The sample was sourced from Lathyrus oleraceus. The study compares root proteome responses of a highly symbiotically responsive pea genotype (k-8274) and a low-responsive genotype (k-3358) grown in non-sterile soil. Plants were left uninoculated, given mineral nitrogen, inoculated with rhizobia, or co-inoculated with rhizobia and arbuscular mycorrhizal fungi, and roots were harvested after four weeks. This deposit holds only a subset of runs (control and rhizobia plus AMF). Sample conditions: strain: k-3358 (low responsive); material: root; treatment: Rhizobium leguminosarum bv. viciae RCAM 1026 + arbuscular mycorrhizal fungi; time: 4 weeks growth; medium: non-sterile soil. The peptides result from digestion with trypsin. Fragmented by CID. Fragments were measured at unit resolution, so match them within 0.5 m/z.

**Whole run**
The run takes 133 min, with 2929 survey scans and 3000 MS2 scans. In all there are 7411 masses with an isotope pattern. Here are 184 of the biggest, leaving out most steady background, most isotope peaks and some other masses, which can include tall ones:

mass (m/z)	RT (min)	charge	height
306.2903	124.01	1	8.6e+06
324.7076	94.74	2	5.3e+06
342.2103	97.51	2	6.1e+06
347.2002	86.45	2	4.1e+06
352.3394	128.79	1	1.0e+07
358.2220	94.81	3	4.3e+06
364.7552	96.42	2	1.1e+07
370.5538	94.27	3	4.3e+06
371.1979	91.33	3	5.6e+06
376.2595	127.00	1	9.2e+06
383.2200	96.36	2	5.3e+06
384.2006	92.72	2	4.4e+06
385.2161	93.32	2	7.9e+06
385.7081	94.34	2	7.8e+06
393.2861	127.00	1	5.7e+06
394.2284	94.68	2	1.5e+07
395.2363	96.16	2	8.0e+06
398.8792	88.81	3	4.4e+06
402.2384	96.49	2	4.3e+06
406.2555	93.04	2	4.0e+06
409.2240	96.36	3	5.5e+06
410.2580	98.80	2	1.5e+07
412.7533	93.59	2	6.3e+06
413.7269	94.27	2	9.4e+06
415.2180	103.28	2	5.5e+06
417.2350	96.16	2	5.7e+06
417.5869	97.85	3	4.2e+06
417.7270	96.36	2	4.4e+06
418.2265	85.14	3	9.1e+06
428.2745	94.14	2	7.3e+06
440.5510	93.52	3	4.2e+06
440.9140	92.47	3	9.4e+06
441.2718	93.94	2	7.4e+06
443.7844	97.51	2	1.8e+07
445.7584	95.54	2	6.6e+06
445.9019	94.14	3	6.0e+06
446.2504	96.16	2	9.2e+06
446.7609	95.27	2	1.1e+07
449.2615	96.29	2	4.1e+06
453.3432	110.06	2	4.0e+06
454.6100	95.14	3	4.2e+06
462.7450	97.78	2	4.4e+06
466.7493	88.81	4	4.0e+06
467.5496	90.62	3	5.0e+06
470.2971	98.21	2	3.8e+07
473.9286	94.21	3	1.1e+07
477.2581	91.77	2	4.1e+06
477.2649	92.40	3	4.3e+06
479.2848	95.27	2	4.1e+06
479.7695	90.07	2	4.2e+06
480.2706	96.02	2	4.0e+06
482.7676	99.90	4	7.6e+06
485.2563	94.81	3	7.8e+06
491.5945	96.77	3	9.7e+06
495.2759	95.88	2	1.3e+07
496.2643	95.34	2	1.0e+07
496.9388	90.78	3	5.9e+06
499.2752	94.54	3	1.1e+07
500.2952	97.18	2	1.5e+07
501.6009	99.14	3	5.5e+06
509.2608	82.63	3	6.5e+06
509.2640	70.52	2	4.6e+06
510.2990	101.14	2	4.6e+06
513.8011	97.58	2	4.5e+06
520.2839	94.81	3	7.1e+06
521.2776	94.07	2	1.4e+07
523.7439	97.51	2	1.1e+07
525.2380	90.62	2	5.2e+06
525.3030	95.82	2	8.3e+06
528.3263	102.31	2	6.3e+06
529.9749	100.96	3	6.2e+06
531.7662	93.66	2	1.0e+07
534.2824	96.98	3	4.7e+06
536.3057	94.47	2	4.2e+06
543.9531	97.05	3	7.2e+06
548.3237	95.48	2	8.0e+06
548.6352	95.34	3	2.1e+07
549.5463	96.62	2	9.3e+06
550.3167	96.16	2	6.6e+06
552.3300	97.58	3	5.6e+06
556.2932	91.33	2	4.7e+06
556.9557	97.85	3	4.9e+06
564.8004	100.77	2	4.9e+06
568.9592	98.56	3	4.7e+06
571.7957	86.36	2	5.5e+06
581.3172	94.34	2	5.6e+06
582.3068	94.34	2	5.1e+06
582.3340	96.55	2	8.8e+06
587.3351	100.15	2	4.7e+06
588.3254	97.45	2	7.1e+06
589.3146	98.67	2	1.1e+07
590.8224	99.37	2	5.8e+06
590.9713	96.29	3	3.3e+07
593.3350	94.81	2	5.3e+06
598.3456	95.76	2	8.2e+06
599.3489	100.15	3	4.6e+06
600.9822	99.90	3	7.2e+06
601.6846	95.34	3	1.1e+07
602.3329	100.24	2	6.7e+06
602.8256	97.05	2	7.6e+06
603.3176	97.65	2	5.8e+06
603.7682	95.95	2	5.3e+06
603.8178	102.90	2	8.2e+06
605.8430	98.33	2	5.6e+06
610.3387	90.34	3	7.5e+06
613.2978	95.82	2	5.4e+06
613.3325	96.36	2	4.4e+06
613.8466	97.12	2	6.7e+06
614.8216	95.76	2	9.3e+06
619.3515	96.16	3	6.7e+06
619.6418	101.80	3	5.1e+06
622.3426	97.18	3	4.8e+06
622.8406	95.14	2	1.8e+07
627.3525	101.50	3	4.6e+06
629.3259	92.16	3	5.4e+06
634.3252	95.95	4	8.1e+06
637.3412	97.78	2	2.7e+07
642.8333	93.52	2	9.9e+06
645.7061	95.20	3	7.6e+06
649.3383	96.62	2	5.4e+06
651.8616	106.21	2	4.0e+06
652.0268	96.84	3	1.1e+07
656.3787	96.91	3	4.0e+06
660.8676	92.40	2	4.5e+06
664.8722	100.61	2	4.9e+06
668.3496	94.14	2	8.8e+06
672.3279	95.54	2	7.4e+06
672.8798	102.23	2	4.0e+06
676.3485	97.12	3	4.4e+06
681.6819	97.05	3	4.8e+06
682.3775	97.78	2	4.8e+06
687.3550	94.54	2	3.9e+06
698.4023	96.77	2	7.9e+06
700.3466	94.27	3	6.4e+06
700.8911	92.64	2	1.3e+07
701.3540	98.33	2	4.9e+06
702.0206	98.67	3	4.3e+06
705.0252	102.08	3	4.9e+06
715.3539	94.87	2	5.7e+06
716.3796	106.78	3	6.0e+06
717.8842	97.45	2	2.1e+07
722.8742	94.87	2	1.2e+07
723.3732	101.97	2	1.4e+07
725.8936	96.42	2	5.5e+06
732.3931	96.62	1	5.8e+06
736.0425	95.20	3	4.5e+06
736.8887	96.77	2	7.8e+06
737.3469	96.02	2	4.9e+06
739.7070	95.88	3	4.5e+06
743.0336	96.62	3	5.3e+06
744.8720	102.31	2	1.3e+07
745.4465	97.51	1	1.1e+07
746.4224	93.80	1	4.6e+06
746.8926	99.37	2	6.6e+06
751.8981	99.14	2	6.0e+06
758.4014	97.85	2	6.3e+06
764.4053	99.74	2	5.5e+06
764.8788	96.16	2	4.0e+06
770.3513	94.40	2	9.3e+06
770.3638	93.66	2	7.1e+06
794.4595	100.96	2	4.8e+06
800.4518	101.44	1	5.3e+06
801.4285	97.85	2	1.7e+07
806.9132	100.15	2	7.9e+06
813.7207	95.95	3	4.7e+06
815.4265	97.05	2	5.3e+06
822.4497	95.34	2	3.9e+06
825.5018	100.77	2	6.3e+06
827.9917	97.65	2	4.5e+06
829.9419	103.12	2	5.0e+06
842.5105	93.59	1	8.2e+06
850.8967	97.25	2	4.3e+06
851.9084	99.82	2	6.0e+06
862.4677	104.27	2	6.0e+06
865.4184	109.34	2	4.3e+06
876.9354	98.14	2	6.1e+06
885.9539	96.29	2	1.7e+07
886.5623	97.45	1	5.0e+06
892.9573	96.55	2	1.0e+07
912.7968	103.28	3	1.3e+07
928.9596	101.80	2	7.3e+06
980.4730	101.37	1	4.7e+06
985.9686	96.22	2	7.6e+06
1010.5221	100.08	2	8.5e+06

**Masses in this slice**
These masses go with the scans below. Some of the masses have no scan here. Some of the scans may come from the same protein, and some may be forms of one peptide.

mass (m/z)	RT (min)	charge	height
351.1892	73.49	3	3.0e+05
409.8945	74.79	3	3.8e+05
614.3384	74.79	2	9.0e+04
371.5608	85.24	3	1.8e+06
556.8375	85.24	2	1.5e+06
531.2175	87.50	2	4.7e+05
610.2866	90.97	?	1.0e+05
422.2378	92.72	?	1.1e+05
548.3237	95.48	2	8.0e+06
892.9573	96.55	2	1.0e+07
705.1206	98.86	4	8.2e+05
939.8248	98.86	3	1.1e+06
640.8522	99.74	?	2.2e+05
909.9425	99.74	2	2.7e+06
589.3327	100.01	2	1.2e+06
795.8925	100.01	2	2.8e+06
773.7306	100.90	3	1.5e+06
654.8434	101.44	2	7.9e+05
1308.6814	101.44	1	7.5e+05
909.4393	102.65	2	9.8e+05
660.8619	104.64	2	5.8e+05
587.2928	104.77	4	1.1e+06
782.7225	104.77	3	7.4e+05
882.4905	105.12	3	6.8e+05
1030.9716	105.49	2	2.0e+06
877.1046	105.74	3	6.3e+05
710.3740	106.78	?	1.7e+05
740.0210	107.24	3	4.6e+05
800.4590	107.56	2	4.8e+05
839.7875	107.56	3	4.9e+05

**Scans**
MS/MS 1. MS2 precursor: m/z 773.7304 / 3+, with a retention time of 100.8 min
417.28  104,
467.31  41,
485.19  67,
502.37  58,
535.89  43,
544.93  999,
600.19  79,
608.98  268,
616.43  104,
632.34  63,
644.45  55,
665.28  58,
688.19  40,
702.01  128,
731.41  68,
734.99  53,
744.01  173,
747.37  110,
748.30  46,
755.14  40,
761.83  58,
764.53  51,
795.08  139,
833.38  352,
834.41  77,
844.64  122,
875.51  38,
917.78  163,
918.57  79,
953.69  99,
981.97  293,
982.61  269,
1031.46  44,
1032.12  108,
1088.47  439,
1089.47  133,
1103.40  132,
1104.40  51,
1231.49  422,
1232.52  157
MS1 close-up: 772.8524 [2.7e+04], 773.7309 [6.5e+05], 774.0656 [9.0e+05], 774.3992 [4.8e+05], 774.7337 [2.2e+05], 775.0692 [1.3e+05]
Best hit: GSLVGAFVWDAKPSAPAYTPER (99%)
Annotated peaks:
  502.37 y4+
  665.28 y5+
  833.38 y7+
  417.28 y7++
  1088.47 y10+
  544.93 y10++
  608.98 y11++
  644.45 y12++
  702.01 y13++
  795.08 y14++
  844.64 y15++
  917.78 y16++
  953.69 y17++
  981.97 y18++
  1031.46 y19++
  688.19 y19+++
  632.34 b7+
  731.41 b8+
  1103.40 b11+
  1231.49 b12+
  616.43 b12++
  744.01 b15++
  467.31 b6-H2O+
  734.99 b15-H2O++
  834.41 y7+ M+1
  1089.47 y10+ M+1
  1104.40 b11+ M+1
  1232.52 b12+ M+1

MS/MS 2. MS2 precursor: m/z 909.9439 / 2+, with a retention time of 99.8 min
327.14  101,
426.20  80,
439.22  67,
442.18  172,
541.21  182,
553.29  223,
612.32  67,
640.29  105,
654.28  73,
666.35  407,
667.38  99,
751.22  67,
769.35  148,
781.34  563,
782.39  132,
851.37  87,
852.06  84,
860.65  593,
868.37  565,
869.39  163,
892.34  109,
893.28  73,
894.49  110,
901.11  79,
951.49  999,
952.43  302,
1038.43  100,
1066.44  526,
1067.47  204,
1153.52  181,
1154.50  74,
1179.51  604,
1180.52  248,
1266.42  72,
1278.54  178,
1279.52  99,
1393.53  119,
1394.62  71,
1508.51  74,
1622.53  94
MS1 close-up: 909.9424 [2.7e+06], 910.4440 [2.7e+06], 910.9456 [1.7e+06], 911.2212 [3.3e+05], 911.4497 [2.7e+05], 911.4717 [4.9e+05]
Best hit: VPNDDVLDGIDINYEK (99%)
Annotated peaks:
  439.22 y3+
  553.29 y4+
  666.35 y5+
  781.34 y6+
  894.49 y7+
  951.49 y8+
  1066.44 y9+
  1179.51 y10+
  1278.54 y11+
  1393.53 y12+
  1622.53 y14+
  860.65 y15++
  426.20 b4+
  541.21 b5+
  640.29 b6+
  868.37 b8+
  1038.43 b10+
  1153.52 b11+
  1266.42 b12+
  851.37 b8-NH3+
  612.32 a6+
  901.11 precursor-H2O++
  667.38 y5+ M+1
  782.39 y6+ M+1
  869.39 b8+ M+1
  952.43 y8+ M+1
  1067.47 y9+ M+1
  1154.50 b11+ M+1
  1180.52 y10+ M+1
  1279.52 y11+ M+1
  1394.62 y12+ M+1

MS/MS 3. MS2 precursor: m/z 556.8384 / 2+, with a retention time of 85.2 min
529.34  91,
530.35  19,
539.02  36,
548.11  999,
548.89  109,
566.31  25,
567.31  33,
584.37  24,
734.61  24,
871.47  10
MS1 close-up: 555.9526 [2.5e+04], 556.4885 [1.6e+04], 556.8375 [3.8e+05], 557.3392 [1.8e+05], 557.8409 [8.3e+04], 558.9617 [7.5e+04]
Best hit: QLKVDPVVSK (60%)
Annotated peaks:
  529.34 y5+
  584.37 b5+
  566.31 b5-H2O+
  567.31 b5-NH3+
  548.11 precursor-H2O++
  530.35 y5+ M+1

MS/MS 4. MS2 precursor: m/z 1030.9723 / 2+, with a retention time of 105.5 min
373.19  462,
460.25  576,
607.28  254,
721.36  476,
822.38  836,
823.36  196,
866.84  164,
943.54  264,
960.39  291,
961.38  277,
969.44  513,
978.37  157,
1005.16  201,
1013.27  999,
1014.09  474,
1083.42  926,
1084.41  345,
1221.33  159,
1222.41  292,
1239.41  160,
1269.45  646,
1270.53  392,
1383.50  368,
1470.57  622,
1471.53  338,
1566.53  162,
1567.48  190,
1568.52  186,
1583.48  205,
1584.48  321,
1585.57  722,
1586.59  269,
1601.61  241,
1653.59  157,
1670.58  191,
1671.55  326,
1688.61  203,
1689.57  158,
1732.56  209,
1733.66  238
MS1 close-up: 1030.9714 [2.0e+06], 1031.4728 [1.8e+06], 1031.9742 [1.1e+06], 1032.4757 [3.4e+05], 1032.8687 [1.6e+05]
Best hit: GTGLFDSNWNFTNFSPEK (99%)
Annotated peaks:
  373.19 y3+
  460.25 y4+
  607.28 y5+
  721.36 y6+
  822.38 y7+
  969.44 y8+
  1083.42 y9+
  1269.45 y10+
  1383.50 y11+
  1470.57 y12+
  1585.57 y13+
  1732.56 y14+
  866.84 y14++
  978.37 b9+
  1239.41 b11+
  1601.61 b14+
  1688.61 b15+
  960.39 b9-H2O+
  1221.33 b11-H2O+
  1222.41 b11-NH3+
  1670.58 b15-H2O+
  823.36 y7+ M+1
  1084.41 y9+ M+1
  1270.53 y10+ M+1
  1471.53 y12+ M+1
  1586.59 y13+ M+1
  1689.57 b15+ M+1
  1733.66 y14+ M+1

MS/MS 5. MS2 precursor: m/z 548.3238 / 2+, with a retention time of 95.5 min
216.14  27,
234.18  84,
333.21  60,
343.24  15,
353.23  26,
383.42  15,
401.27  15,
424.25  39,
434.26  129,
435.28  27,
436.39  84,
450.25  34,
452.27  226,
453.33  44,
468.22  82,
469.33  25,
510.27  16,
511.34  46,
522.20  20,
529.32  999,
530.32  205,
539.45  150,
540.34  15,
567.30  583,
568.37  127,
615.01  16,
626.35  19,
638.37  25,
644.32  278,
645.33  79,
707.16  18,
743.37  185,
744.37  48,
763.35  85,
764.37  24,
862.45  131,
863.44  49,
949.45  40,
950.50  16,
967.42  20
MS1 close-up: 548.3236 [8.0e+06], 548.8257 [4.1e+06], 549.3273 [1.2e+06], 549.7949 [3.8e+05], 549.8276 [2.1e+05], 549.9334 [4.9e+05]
Best hit: (pyro)-QLKVDPVVSK (99%)
Annotated peaks:
  234.18 y2+
  333.21 y3+
  529.32 y5+
  644.32 y6+
  743.37 y7+
  436.39 y8++
  353.23 b3+
  452.27 b4+
  567.30 b5+
  763.35 b7+
  862.45 b8+
  949.45 b9+
  216.14 y2-H2O+
  511.34 y5-H2O+
  626.35 y6-H2O+
  434.26 b4-H2O+
  424.25 a4+
  539.45 precursor-H2O++
  453.33 b4+ M+1
  530.32 y5+ M+1
  568.37 b5+ M+1
  645.33 y6+ M+1
  744.37 y7+ M+1
  764.37 b7+ M+1
  863.44 b8+ M+1
  950.50 b9+ M+1

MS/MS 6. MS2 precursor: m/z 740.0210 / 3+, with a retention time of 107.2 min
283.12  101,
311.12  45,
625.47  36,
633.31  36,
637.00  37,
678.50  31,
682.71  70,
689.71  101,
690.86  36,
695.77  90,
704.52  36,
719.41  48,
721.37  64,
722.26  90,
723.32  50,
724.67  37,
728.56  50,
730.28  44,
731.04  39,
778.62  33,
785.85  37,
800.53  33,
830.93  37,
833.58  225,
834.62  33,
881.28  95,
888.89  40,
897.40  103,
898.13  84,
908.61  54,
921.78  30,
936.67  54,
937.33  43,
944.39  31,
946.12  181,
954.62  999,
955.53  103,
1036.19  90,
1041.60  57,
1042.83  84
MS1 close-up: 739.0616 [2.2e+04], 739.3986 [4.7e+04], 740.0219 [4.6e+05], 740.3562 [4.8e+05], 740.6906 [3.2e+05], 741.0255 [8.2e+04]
Best hit: FYNQYFNTVDDFEKLFK (90%)
Annotated peaks:
  1041.60 y8+
  678.50 y11++
  954.62 y15++
  1036.19 y16++
  311.12 b2+
  704.52 b11++
  283.12 a2+
  695.77 b11-H2O++ or b11-NH3++
  833.58 y13++ or b13-H2O++
  897.40 y14++ or b14-H2O++

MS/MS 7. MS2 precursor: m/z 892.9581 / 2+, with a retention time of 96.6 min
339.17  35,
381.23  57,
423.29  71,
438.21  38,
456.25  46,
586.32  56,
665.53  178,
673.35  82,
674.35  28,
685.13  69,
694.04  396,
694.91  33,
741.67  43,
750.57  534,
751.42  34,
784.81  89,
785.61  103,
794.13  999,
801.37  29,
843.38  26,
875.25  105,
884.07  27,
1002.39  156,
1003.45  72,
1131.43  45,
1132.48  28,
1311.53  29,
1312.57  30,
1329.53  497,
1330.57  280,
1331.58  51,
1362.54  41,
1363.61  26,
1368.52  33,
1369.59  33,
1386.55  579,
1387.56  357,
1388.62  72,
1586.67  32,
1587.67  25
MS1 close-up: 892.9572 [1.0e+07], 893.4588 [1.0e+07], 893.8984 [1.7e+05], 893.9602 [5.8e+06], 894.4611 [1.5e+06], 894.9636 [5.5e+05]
Best hit: VVSIGPTENSQSYYLK (99%)
Annotated peaks:
  423.29 y3+
  586.32 y4+
  673.35 y5+
  801.37 y6+
  1002.39 y8+
  1131.43 y9+
  1329.53 y11+
  665.53 y11++
  1386.55 y12+
  694.04 y12++
  750.57 y13++
  1586.67 y14+
  794.13 y14++
  843.38 y15++
  456.25 b5+
  1362.54 b13+
  1311.53 y11-H2O+
  1312.57 y11-NH3+
  1368.52 y12-H2O+
  1369.59 y12-NH3+
  784.81 y14-H2O++
  381.23 b4-H2O+
  438.21 b5-H2O+
  884.07 precursor-H2O++
  674.35 y5+ M+1
  1003.45 y8+ M+1
  1132.48 y9+ M+1
  1330.57 y11+ M+1
  1363.61 b13+ M+1
  1387.56 y12+ M+1
  1587.67 y14+ M+1

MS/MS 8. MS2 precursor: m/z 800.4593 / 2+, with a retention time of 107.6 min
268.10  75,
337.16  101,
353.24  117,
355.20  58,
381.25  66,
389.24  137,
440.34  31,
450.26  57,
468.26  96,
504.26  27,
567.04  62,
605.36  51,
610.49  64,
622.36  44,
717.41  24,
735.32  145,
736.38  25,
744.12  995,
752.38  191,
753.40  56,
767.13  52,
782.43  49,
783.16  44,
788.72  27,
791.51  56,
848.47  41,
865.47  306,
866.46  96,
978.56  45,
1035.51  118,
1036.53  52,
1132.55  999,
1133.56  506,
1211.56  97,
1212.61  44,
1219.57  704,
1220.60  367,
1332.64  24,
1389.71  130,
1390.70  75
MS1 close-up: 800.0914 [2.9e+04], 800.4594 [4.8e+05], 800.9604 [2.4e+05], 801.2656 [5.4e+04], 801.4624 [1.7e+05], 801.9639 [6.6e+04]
Best hit: IPGISPGIIFTDITR (99%)
Annotated peaks:
  389.24 y3+
  504.26 y4+
  605.36 y5+
  752.38 y6+
  865.47 y7+
  978.56 y8+
  1035.51 y9+
  1132.55 y10+
  567.04 y10++
  1219.57 y11+
  610.49 y11++
  1332.64 y12+
  1389.71 y13+
  744.12 y14++
  268.10 b3+
  381.25 b4+
  468.26 b5+
  622.36 b7+
  848.47 b9+
  1211.56 b12+
  450.26 b5-H2O+
  717.41 b8-H2O+
  353.24 a4+
  440.34 a5+
  735.32 b8+ or y6-NH3+
  791.51 precursor-H2O++
  753.40 y6+ M+1
  866.46 y7+ M+1
  1036.53 y9+ M+1
  1133.56 y10+ M+1
  1212.61 b12+ M+1
  1220.60 y11+ M+1
  1390.70 y13+ M+1

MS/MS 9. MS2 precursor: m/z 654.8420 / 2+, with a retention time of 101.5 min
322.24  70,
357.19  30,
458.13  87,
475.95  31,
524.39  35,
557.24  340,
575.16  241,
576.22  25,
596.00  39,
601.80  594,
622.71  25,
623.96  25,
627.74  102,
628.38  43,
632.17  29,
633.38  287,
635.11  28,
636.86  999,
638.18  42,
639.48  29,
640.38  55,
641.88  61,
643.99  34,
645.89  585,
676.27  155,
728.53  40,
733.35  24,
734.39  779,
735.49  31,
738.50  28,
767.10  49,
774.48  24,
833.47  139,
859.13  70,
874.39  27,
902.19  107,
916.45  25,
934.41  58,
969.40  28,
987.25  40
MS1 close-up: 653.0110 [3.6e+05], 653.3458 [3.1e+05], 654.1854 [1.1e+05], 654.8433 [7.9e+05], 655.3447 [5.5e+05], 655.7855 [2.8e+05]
Best hit: (ac)-SGSTTVTPTIFR (99%)
Annotated peaks:
  322.24 y2+
  633.38 y5+
  734.39 y6+
  833.47 y7+
  934.41 y8+
  575.16 b6+
  676.27 b7+
  874.39 b9+
  916.45 y8-H2O+
  357.19 b4-H2O+
  458.13 b5-H2O+
  557.24 b6-H2O+
  969.40 b10-H2O+
  645.89 precursor-H2O++
  576.22 b6+ M+1
  735.49 y6+ M+1

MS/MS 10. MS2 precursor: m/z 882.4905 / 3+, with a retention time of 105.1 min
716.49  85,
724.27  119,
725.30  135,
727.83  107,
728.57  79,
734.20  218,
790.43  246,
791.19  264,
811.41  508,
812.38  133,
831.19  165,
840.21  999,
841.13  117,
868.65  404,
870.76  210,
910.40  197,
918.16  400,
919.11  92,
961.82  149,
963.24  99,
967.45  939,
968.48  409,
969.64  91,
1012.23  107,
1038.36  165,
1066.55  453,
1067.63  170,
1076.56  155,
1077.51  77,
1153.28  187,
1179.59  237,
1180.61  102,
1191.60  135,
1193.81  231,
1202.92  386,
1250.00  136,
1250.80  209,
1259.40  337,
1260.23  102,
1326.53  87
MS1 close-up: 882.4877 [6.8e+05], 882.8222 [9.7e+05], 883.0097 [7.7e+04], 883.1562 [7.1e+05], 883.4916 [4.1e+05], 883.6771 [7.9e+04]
Best hit: KLVTEYGTALDKFLVGVSTYEAIK (99%)
Annotated peaks:
  724.27 y6+
  811.41 y7+
  910.40 y8+
  967.45 y9+
  1066.55 y10+
  1179.59 y11+
  727.83 y13++
  1038.36 y19++
  1153.28 y21++
  1202.92 y22++
  1259.40 y23++
  1076.56 b10+
  1191.60 b11+
  790.43 b14++
  840.21 b15++
  868.65 b16++
  918.16 b17++
  961.82 b18++
  1012.23 b19++
  1193.81 b22++ or y22-H2O++
  812.38 y7+ M+1
  968.48 y9+ M+1
  1067.63 y10+ M+1
  1077.51 b10+ M+1
  1180.61 y11+ M+1

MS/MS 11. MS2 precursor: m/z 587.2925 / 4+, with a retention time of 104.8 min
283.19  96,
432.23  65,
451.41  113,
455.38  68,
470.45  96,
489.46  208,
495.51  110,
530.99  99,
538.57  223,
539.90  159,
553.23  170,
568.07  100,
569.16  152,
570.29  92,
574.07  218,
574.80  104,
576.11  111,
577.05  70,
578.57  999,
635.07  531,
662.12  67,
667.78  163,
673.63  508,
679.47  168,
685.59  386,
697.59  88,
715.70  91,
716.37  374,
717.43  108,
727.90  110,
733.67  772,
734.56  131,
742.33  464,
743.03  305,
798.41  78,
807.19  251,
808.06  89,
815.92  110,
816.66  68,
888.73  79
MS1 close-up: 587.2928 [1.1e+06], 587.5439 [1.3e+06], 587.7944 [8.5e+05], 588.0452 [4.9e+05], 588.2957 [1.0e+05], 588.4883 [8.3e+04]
Best hit: FYNQYFNTVDDFEKLFKK (90%)
Annotated peaks:
  470.45 y7++
  635.07 y10++
  685.59 y11++
  742.33 y12++
  495.51 y12+++
  815.92 y13++
  679.47 y16+++
  553.23 b4+
  716.37 b5+
  432.23 b6++
  888.73 y14-H2O++
  283.19 a2+
  733.67 y17+++ or y12-H2O++
  717.43 b5+ M+1

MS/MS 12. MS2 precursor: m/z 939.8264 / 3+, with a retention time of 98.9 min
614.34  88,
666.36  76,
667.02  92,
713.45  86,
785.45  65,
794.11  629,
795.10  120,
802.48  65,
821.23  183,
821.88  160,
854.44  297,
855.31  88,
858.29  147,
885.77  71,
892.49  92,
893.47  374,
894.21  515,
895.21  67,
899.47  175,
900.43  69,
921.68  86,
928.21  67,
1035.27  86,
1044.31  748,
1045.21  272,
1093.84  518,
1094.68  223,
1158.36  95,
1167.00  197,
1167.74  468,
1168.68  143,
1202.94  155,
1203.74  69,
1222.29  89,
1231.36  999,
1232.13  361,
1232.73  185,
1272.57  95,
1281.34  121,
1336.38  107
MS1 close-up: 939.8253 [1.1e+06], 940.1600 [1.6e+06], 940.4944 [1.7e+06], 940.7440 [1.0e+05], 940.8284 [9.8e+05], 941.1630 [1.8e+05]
Compared with scan 1, this peptide measures about 498.29 Da heavier. Shifted by that mass, divided by the ion's charge: that scan's y7++ to 666.36 (y11++ here), y10++ to 794.11 (y14++ here), y11++ to 858.29 (y15++ here), y12++ to 893.47 (y16++ here), y14++ to 1044.31 (y18++ here).
Best hit: GSLVGAFVWDAKPSAPAYTPEREIQK (90%)
Annotated peaks:
  802.48 y6+
  899.47 y7+
  666.36 y11++
  794.11 y14++
  858.29 y15++
  893.47 y16++
  1044.31 y18++
  1093.84 y19++
  1167.00 y20++
  1202.94 y21++
  1231.36 y22++
  821.23 y22+++
  854.44 y23+++
  1336.38 b25++
  1222.29 y22-H2O++
  614.34 b7-H2O+
  713.45 b8-H2O+
  900.43 y7+ M+1

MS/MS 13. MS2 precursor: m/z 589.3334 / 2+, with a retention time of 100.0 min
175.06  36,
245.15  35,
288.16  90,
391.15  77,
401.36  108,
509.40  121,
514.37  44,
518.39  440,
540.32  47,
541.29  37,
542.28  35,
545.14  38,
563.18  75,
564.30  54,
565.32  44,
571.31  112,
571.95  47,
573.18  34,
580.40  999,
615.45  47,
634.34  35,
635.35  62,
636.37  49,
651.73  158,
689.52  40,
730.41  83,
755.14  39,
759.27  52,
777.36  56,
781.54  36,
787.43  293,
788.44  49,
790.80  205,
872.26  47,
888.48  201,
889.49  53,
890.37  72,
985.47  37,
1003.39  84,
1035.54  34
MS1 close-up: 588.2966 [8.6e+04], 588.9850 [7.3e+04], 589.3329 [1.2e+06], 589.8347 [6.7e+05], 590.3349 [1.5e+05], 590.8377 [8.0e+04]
Best hit: AAFTGDTLLIR (99%)
Annotated peaks:
  175.06 y1+
  288.16 y2+
  401.36 y3+
  514.37 y4+
  615.45 y5+
  730.41 y6+
  787.43 y7+
  888.48 y8+
  1035.54 y9+
  518.39 y9++
  391.15 b4+
  563.18 b6+
  777.36 b8+
  890.37 b9+
  1003.39 b10+
  509.40 y9-H2O++
  545.14 b6-H2O+
  759.27 b8-H2O+
  985.47 b10-H2O+
  580.40 precursor-H2O++
  788.44 y7+ M+1
  889.49 y8+ M+1

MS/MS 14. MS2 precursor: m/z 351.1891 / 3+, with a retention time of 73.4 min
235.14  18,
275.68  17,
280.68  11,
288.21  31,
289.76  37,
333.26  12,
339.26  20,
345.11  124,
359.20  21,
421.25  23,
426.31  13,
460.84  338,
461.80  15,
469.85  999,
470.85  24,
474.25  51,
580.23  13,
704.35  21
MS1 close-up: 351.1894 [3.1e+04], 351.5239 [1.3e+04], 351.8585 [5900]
Best hit: IPHTEDAIR (99%)
Annotated peaks:
  288.21 y2+
  359.20 y3+
  474.25 y4+
  704.35 y6+
  421.25 y7++
  469.85 y8++
  289.76 b5++
  460.84 y8-H2O++
  345.11 precursor-H2O+++

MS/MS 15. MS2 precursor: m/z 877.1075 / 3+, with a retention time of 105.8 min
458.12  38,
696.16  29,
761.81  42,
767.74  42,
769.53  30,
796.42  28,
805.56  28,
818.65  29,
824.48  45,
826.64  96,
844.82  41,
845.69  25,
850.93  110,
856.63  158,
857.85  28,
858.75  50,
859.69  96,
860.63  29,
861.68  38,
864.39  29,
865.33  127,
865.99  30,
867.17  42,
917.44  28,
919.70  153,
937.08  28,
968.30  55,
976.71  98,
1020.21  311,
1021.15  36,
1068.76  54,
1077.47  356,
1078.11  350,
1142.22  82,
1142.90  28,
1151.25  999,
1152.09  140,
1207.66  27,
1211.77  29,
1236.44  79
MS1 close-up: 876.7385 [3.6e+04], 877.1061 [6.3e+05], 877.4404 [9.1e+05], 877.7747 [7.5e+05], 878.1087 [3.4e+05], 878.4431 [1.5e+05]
Best hit: GTGLFDSNWNFTNFSPEKVVELK (99%)
Annotated peaks:
  696.16 y12++
  769.53 y13++
  826.64 y14++
  919.70 y15++
  976.71 y16++
  1020.21 y17++
  1077.47 y18++
  1151.25 y19++
  1207.66 y20++
  1236.44 y21++
  1142.22 y19-H2O++

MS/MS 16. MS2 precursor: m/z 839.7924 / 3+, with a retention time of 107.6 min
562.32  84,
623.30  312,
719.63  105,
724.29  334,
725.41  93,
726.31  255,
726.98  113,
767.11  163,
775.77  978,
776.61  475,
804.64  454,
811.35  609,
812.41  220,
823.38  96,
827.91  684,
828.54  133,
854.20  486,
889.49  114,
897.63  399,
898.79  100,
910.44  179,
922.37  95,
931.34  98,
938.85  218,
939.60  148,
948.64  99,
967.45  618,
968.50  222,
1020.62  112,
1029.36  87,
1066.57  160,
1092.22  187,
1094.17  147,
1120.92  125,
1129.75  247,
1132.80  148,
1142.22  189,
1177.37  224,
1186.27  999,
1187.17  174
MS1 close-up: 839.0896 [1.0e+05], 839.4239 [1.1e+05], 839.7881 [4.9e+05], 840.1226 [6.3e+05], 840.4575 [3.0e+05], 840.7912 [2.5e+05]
Against scan 10, the neutral mass is about 128.09 Da lighter. Shared peaks include scan 10's y6+, y7+, y8+, y9+ and y10+. Shifted by that mass, divided by the ion's charge: scan 10's b14++ to 726.31 (b13++ here), b15++ to 775.77 (b14++ here), b16++ to 804.64 (b15++ here), b17++ to 854.20 (b16++ here), b18++ to 897.63 (b17++ here).
Best hit: LVTEYGTALDKFLVGVSTYEAIK (99%)
Annotated peaks:
  623.30 y5+
  724.29 y6+
  811.35 y7+
  910.44 y8+
  967.45 y9+
  1066.57 y10+
  726.31 b13++
  775.77 b14++
  804.64 b15++
  854.20 b16++
  897.63 b17++
  1094.17 b20++
  1129.75 b21++
  1186.27 b22++
  767.11 b14-H2O++
  1020.62 b19-H2O++
  725.41 y6+ M+1
  812.41 y7+ M+1
  968.50 y9+ M+1

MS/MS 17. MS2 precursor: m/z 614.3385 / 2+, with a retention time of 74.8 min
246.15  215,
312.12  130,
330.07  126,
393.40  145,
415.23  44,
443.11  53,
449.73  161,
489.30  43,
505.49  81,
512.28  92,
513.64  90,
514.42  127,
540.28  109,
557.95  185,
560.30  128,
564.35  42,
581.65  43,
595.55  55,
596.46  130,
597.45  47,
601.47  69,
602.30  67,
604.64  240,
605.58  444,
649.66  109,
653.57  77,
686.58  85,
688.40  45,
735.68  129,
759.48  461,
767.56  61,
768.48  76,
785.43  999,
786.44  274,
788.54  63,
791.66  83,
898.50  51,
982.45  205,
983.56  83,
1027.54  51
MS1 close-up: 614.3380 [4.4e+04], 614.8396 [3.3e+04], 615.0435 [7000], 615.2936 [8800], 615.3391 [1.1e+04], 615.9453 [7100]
Best hit: ISELPKANEAR (99%)
Annotated peaks:
  246.15 y2+
  489.30 y4+
  560.30 y5+
  688.40 y6+
  785.43 y7+
  393.40 y7++
  898.50 y8+
  449.73 y8++
  1027.54 y9+
  514.42 y9++
  557.95 y10++
  330.07 b3+
  443.11 b4+
  540.28 b5+
  982.45 b9+
  768.48 y7-NH3+
  505.49 y9-H2O++
  312.12 b3-H2O+
  415.23 a4+
  512.28 a5+
  605.58 precursor-H2O++
  786.44 y7+ M+1
  983.56 b9+ M+1

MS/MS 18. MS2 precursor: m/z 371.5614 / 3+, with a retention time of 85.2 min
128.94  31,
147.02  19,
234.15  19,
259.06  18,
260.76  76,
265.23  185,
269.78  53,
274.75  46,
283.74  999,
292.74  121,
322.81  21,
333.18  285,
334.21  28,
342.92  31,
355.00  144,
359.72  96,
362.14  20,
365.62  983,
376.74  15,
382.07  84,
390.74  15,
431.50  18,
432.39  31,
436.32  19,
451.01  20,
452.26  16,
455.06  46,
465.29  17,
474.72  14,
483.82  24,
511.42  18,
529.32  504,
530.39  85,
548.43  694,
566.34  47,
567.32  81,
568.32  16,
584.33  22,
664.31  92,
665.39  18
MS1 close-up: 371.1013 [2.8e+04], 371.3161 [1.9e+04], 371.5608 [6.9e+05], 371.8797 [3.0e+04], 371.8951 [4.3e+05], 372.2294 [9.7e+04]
Relative to scan 5, the neutral mass is about 17.03 Da heavier. The peaks in common include that scan's y3+ and y5+. Moved by the same mass: scan 5's b5+ to 584.33.
Best hit: QLKVDPVVSK (99%)
Annotated peaks:
  333.18 y3+
  432.39 y4+
  529.32 y5+
  265.23 y5++
  322.81 y6++
  584.33 b5+
  292.74 b5++
  566.34 b5-H2O+
  567.32 b5-NH3+
  283.74 b5-H2O++
  664.31 b6-NH3+
  382.07 b7-H2O++ or b7-NH3++
  365.62 precursor-H2O+++
  530.39 y5+ M+1
  568.32 b5-NH3+ M+1
  665.39 b6-NH3+ M+1

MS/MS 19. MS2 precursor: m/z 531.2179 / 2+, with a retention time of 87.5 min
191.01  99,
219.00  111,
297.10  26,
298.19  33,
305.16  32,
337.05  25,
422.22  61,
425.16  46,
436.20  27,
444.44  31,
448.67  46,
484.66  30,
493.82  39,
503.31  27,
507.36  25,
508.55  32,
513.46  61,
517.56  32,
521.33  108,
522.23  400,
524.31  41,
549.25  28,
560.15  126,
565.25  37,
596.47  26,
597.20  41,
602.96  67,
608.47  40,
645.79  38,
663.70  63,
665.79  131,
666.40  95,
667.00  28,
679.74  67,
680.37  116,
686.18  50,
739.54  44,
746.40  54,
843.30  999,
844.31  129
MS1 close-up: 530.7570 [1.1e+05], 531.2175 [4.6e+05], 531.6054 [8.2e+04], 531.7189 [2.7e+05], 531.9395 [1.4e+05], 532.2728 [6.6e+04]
Best hit: SMYDEMSAK (99%)
Annotated peaks:
  305.16 y3+
  436.20 y4+
  565.25 y5+
  680.37 y6+
  843.30 y7+
  422.22 y7++
  219.00 b2+
  191.01 a2+
  522.23 precursor-H2O++

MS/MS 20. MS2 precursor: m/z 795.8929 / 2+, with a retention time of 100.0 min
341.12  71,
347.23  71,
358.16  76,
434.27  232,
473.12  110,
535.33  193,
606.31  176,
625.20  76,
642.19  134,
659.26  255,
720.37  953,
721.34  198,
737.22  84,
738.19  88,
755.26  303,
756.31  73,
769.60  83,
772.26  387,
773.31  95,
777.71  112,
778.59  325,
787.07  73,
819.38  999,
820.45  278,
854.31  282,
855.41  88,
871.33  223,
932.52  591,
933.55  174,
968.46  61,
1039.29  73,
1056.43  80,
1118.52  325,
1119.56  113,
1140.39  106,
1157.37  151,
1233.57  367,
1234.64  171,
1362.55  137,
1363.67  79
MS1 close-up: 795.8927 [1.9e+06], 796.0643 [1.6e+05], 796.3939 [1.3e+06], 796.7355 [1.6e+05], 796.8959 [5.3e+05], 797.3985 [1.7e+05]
Best hit: NNEDWIVNATSSIK (99%)
Annotated peaks:
  347.23 y3+
  434.27 y4+
  535.33 y5+
  606.31 y6+
  720.37 y7+
  819.38 y8+
  932.52 y9+
  1118.52 y10+
  1233.57 y11+
  1362.55 y12+
  358.16 b3+
  473.12 b4+
  659.26 b5+
  772.26 b6+
  871.33 b7+
  1056.43 b9+
  1157.37 b10+
  341.12 b3-NH3+
  642.19 b5-NH3+
  755.26 b6-NH3+
  854.31 b7-NH3+
  968.46 b8-NH3+
  1039.29 b9-NH3+
  1140.39 b10-NH3+
  787.07 precursor-H2O++
  721.34 y7+ M+1
  756.31 b6-NH3+ M+1
  773.31 b6+ M+1
  820.45 y8+ M+1
  855.41 b7-NH3+ M+1
  933.55 y9+ M+1
  1119.56 y10+ M+1
  1234.64 y11+ M+1
  1363.67 y12+ M+1

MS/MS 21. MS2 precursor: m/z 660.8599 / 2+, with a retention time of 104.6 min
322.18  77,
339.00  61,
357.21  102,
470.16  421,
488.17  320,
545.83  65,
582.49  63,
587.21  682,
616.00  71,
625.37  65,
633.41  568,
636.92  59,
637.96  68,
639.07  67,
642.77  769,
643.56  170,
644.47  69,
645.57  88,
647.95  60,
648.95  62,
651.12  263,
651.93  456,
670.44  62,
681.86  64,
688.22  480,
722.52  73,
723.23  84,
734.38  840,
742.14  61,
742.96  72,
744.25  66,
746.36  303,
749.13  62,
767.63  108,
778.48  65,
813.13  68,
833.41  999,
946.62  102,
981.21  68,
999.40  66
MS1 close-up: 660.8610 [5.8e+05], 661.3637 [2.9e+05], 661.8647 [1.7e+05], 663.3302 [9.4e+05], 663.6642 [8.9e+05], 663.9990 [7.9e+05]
Best hit: (ac)-SGSTIVTPTIFR (90%)
Annotated peaks:
  322.18 y2+
  633.41 y5+
  734.38 y6+
  833.41 y7+
  946.62 y8+
  488.17 b5+
  587.21 b6+
  688.22 b7+
  999.40 b10+
  357.21 b4-H2O+
  470.16 b5-H2O+
  670.44 b7-H2O+
  651.93 precursor-H2O++

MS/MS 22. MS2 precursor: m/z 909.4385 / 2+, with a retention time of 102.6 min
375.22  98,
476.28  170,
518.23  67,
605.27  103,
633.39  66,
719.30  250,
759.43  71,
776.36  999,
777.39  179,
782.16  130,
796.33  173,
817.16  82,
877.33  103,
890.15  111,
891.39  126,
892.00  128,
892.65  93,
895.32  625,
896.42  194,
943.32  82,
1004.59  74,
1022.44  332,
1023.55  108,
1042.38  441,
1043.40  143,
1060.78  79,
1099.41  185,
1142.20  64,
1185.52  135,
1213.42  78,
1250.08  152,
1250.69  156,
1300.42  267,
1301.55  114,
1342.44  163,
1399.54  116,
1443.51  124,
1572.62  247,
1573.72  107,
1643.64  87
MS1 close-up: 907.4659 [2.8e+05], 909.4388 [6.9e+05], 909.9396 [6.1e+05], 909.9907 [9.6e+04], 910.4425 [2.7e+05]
Best hit: ALAYVDYVFGNETEAR (99%)
Annotated peaks:
  375.22 y3+
  476.28 y4+
  719.30 y6+
  776.36 y7+
  1022.44 y9+
  1185.52 y10+
  1300.42 y11+
  1399.54 y12+
  782.16 y13++
  817.16 y14++
  518.23 b5+
  633.39 b6+
  796.33 b7+
  895.32 b8+
  1042.38 b9+
  1099.41 b10+
  1213.42 b11+
  1342.44 b12+
  1443.51 b13+
  1572.62 b14+
  1643.64 b15+
  759.43 y7-NH3+
  1004.59 y9-H2O+
  877.33 b8-H2O+
  605.27 y5+ or a6+
  777.39 y7+ M+1
  896.42 b8+ M+1
  1023.55 y9+ M+1
  1043.40 b9+ M+1
  1301.55 y11+ M+1
  1573.72 b14+ M+1

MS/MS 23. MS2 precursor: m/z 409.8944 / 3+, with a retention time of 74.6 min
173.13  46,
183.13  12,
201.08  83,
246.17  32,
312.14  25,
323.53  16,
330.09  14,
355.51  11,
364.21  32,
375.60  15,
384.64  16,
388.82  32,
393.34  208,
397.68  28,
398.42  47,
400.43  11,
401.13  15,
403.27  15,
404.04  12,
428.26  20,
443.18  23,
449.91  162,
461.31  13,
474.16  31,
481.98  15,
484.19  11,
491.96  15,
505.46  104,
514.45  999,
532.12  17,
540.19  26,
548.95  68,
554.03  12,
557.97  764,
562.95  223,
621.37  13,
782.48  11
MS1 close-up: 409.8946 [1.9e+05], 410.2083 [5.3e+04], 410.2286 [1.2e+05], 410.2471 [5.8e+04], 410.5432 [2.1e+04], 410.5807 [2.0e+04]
The same neutral mass as scan 17, at another charge and at about the same time. The peaks in common include scan 17's b4+, b5+, y2+, y7++, y8++, y9++ and y10++.
Best hit: ISELPKANEAR (99%)
Annotated peaks:
  246.17 y2+
  393.34 y7++
  449.91 y8++
  514.45 y9++
  557.97 y10++
  201.08 b2+
  443.18 b4+
  540.19 b5+
  505.46 y9-H2O++
  548.95 y10-H2O++
  312.14 b3-H2O+
  173.13 a2+

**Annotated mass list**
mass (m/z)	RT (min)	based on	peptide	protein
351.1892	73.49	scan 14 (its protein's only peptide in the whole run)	IPHTEDAIR	folate gamma-glutamyl hydrolase (A0A9D4X0Z7) (rests on one peptide)
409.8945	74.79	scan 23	ISELPKANEAR	Adenosine kinase (A0A9D5A7P3)
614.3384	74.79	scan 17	ISELPKANEAR	Adenosine kinase (A0A9D5A7P3)
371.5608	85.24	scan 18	QLKVDPVVSK	GH18 domain-containing protein (A0A9D5BMA1)
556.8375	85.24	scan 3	QLKVDPVVSK (uncertain)	GH18 domain-containing protein (A0A9D5BMA1), if the peptide is right
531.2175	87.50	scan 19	SMYDEMSAK	Adenosine kinase (A0A9D5A7P3)
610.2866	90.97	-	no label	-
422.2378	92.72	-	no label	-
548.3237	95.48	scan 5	(pyro)-QLKVDPVVSK	GH18 domain-containing protein (A0A9D5BMA1)
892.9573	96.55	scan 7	VVSIGPTENSQSYYLK	GH18 domain-containing protein (A0A9D5BMA1)
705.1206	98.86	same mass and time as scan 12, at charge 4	GSLVGAFVWDAKPSAPAYTPEREIQK	GH18 domain-containing protein (A0A9D5BMA1)
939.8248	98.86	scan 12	GSLVGAFVWDAKPSAPAYTPEREIQK	GH18 domain-containing protein (A0A9D5BMA1)
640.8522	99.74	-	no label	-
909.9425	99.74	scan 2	VPNDDVLDGIDINYEK	GH18 domain-containing protein (A0A9D5BMA1)
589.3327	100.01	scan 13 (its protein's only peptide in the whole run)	AAFTGDTLLIR	persulfide dioxygenase (A0A9D5BDS5) (rests on one peptide)
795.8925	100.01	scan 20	NNEDWIVNATSSIK	GH18 domain-containing protein (A0A9D5BMA1)
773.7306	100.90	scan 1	GSLVGAFVWDAKPSAPAYTPER	GH18 domain-containing protein (A0A9D5BMA1)
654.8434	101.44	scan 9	(ac)-SGSTTVTPTIFR	GH18 domain-containing protein (A0A9D5BMA1)
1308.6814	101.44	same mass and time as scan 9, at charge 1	(ac)-SGSTTVTPTIFR	GH18 domain-containing protein (A0A9D5BMA1)
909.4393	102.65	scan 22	ALAYVDYVFGNETEAR	Adenosine kinase (A0A9D5A7P3)
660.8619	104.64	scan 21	(ac)-SGSTIVTPTIFR	a variant or close relative of GH18 domain-containing protein (A0A9D5BMA1)
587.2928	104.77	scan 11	FYNQYFNTVDDFEKLFKK	GH18 domain-containing protein (A0A9D5BMA1)
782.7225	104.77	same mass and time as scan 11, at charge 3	FYNQYFNTVDDFEKLFKK	GH18 domain-containing protein (A0A9D5BMA1)
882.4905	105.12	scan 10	KLVTEYGTALDKFLVGVSTYEAIK	GH18 domain-containing protein (A0A9D5BMA1)
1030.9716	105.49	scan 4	GTGLFDSNWNFTNFSPEK	GH18 domain-containing protein (A0A9D5BMA1)
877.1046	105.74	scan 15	GTGLFDSNWNFTNFSPEKVVELK	GH18 domain-containing protein (A0A9D5BMA1)
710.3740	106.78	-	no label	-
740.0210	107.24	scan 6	FYNQYFNTVDDFEKLFK	GH18 domain-containing protein (A0A9D5BMA1)
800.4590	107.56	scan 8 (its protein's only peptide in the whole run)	IPGISPGIIFTDITR	Kunitz type trypsin inhibitor / Alpha-fucosidase (A0A9D5BJX2) (rests on one peptide)
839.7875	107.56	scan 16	LVTEYGTALDKFLVGVSTYEAIK	GH18 domain-containing protein (A0A9D5BMA1)

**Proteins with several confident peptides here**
- Scans 1, 2, 4, 5, 6, 7, 9, 10, 11, 12, 15, 16, 18, 20 and 21: 14 peptides of GH18 domain-containing protein (KIW84_014095, A0A9D5BMA1) or of its close relatives. Scan 3 may belong here too.
- Scans 17, 19, 22 and 23: 3 peptides of Adenosine kinase (KIW84_061963, A0A9D5A7P3). These scans cover residues 45-53, 209-224 and 244-254 of its 341 residues.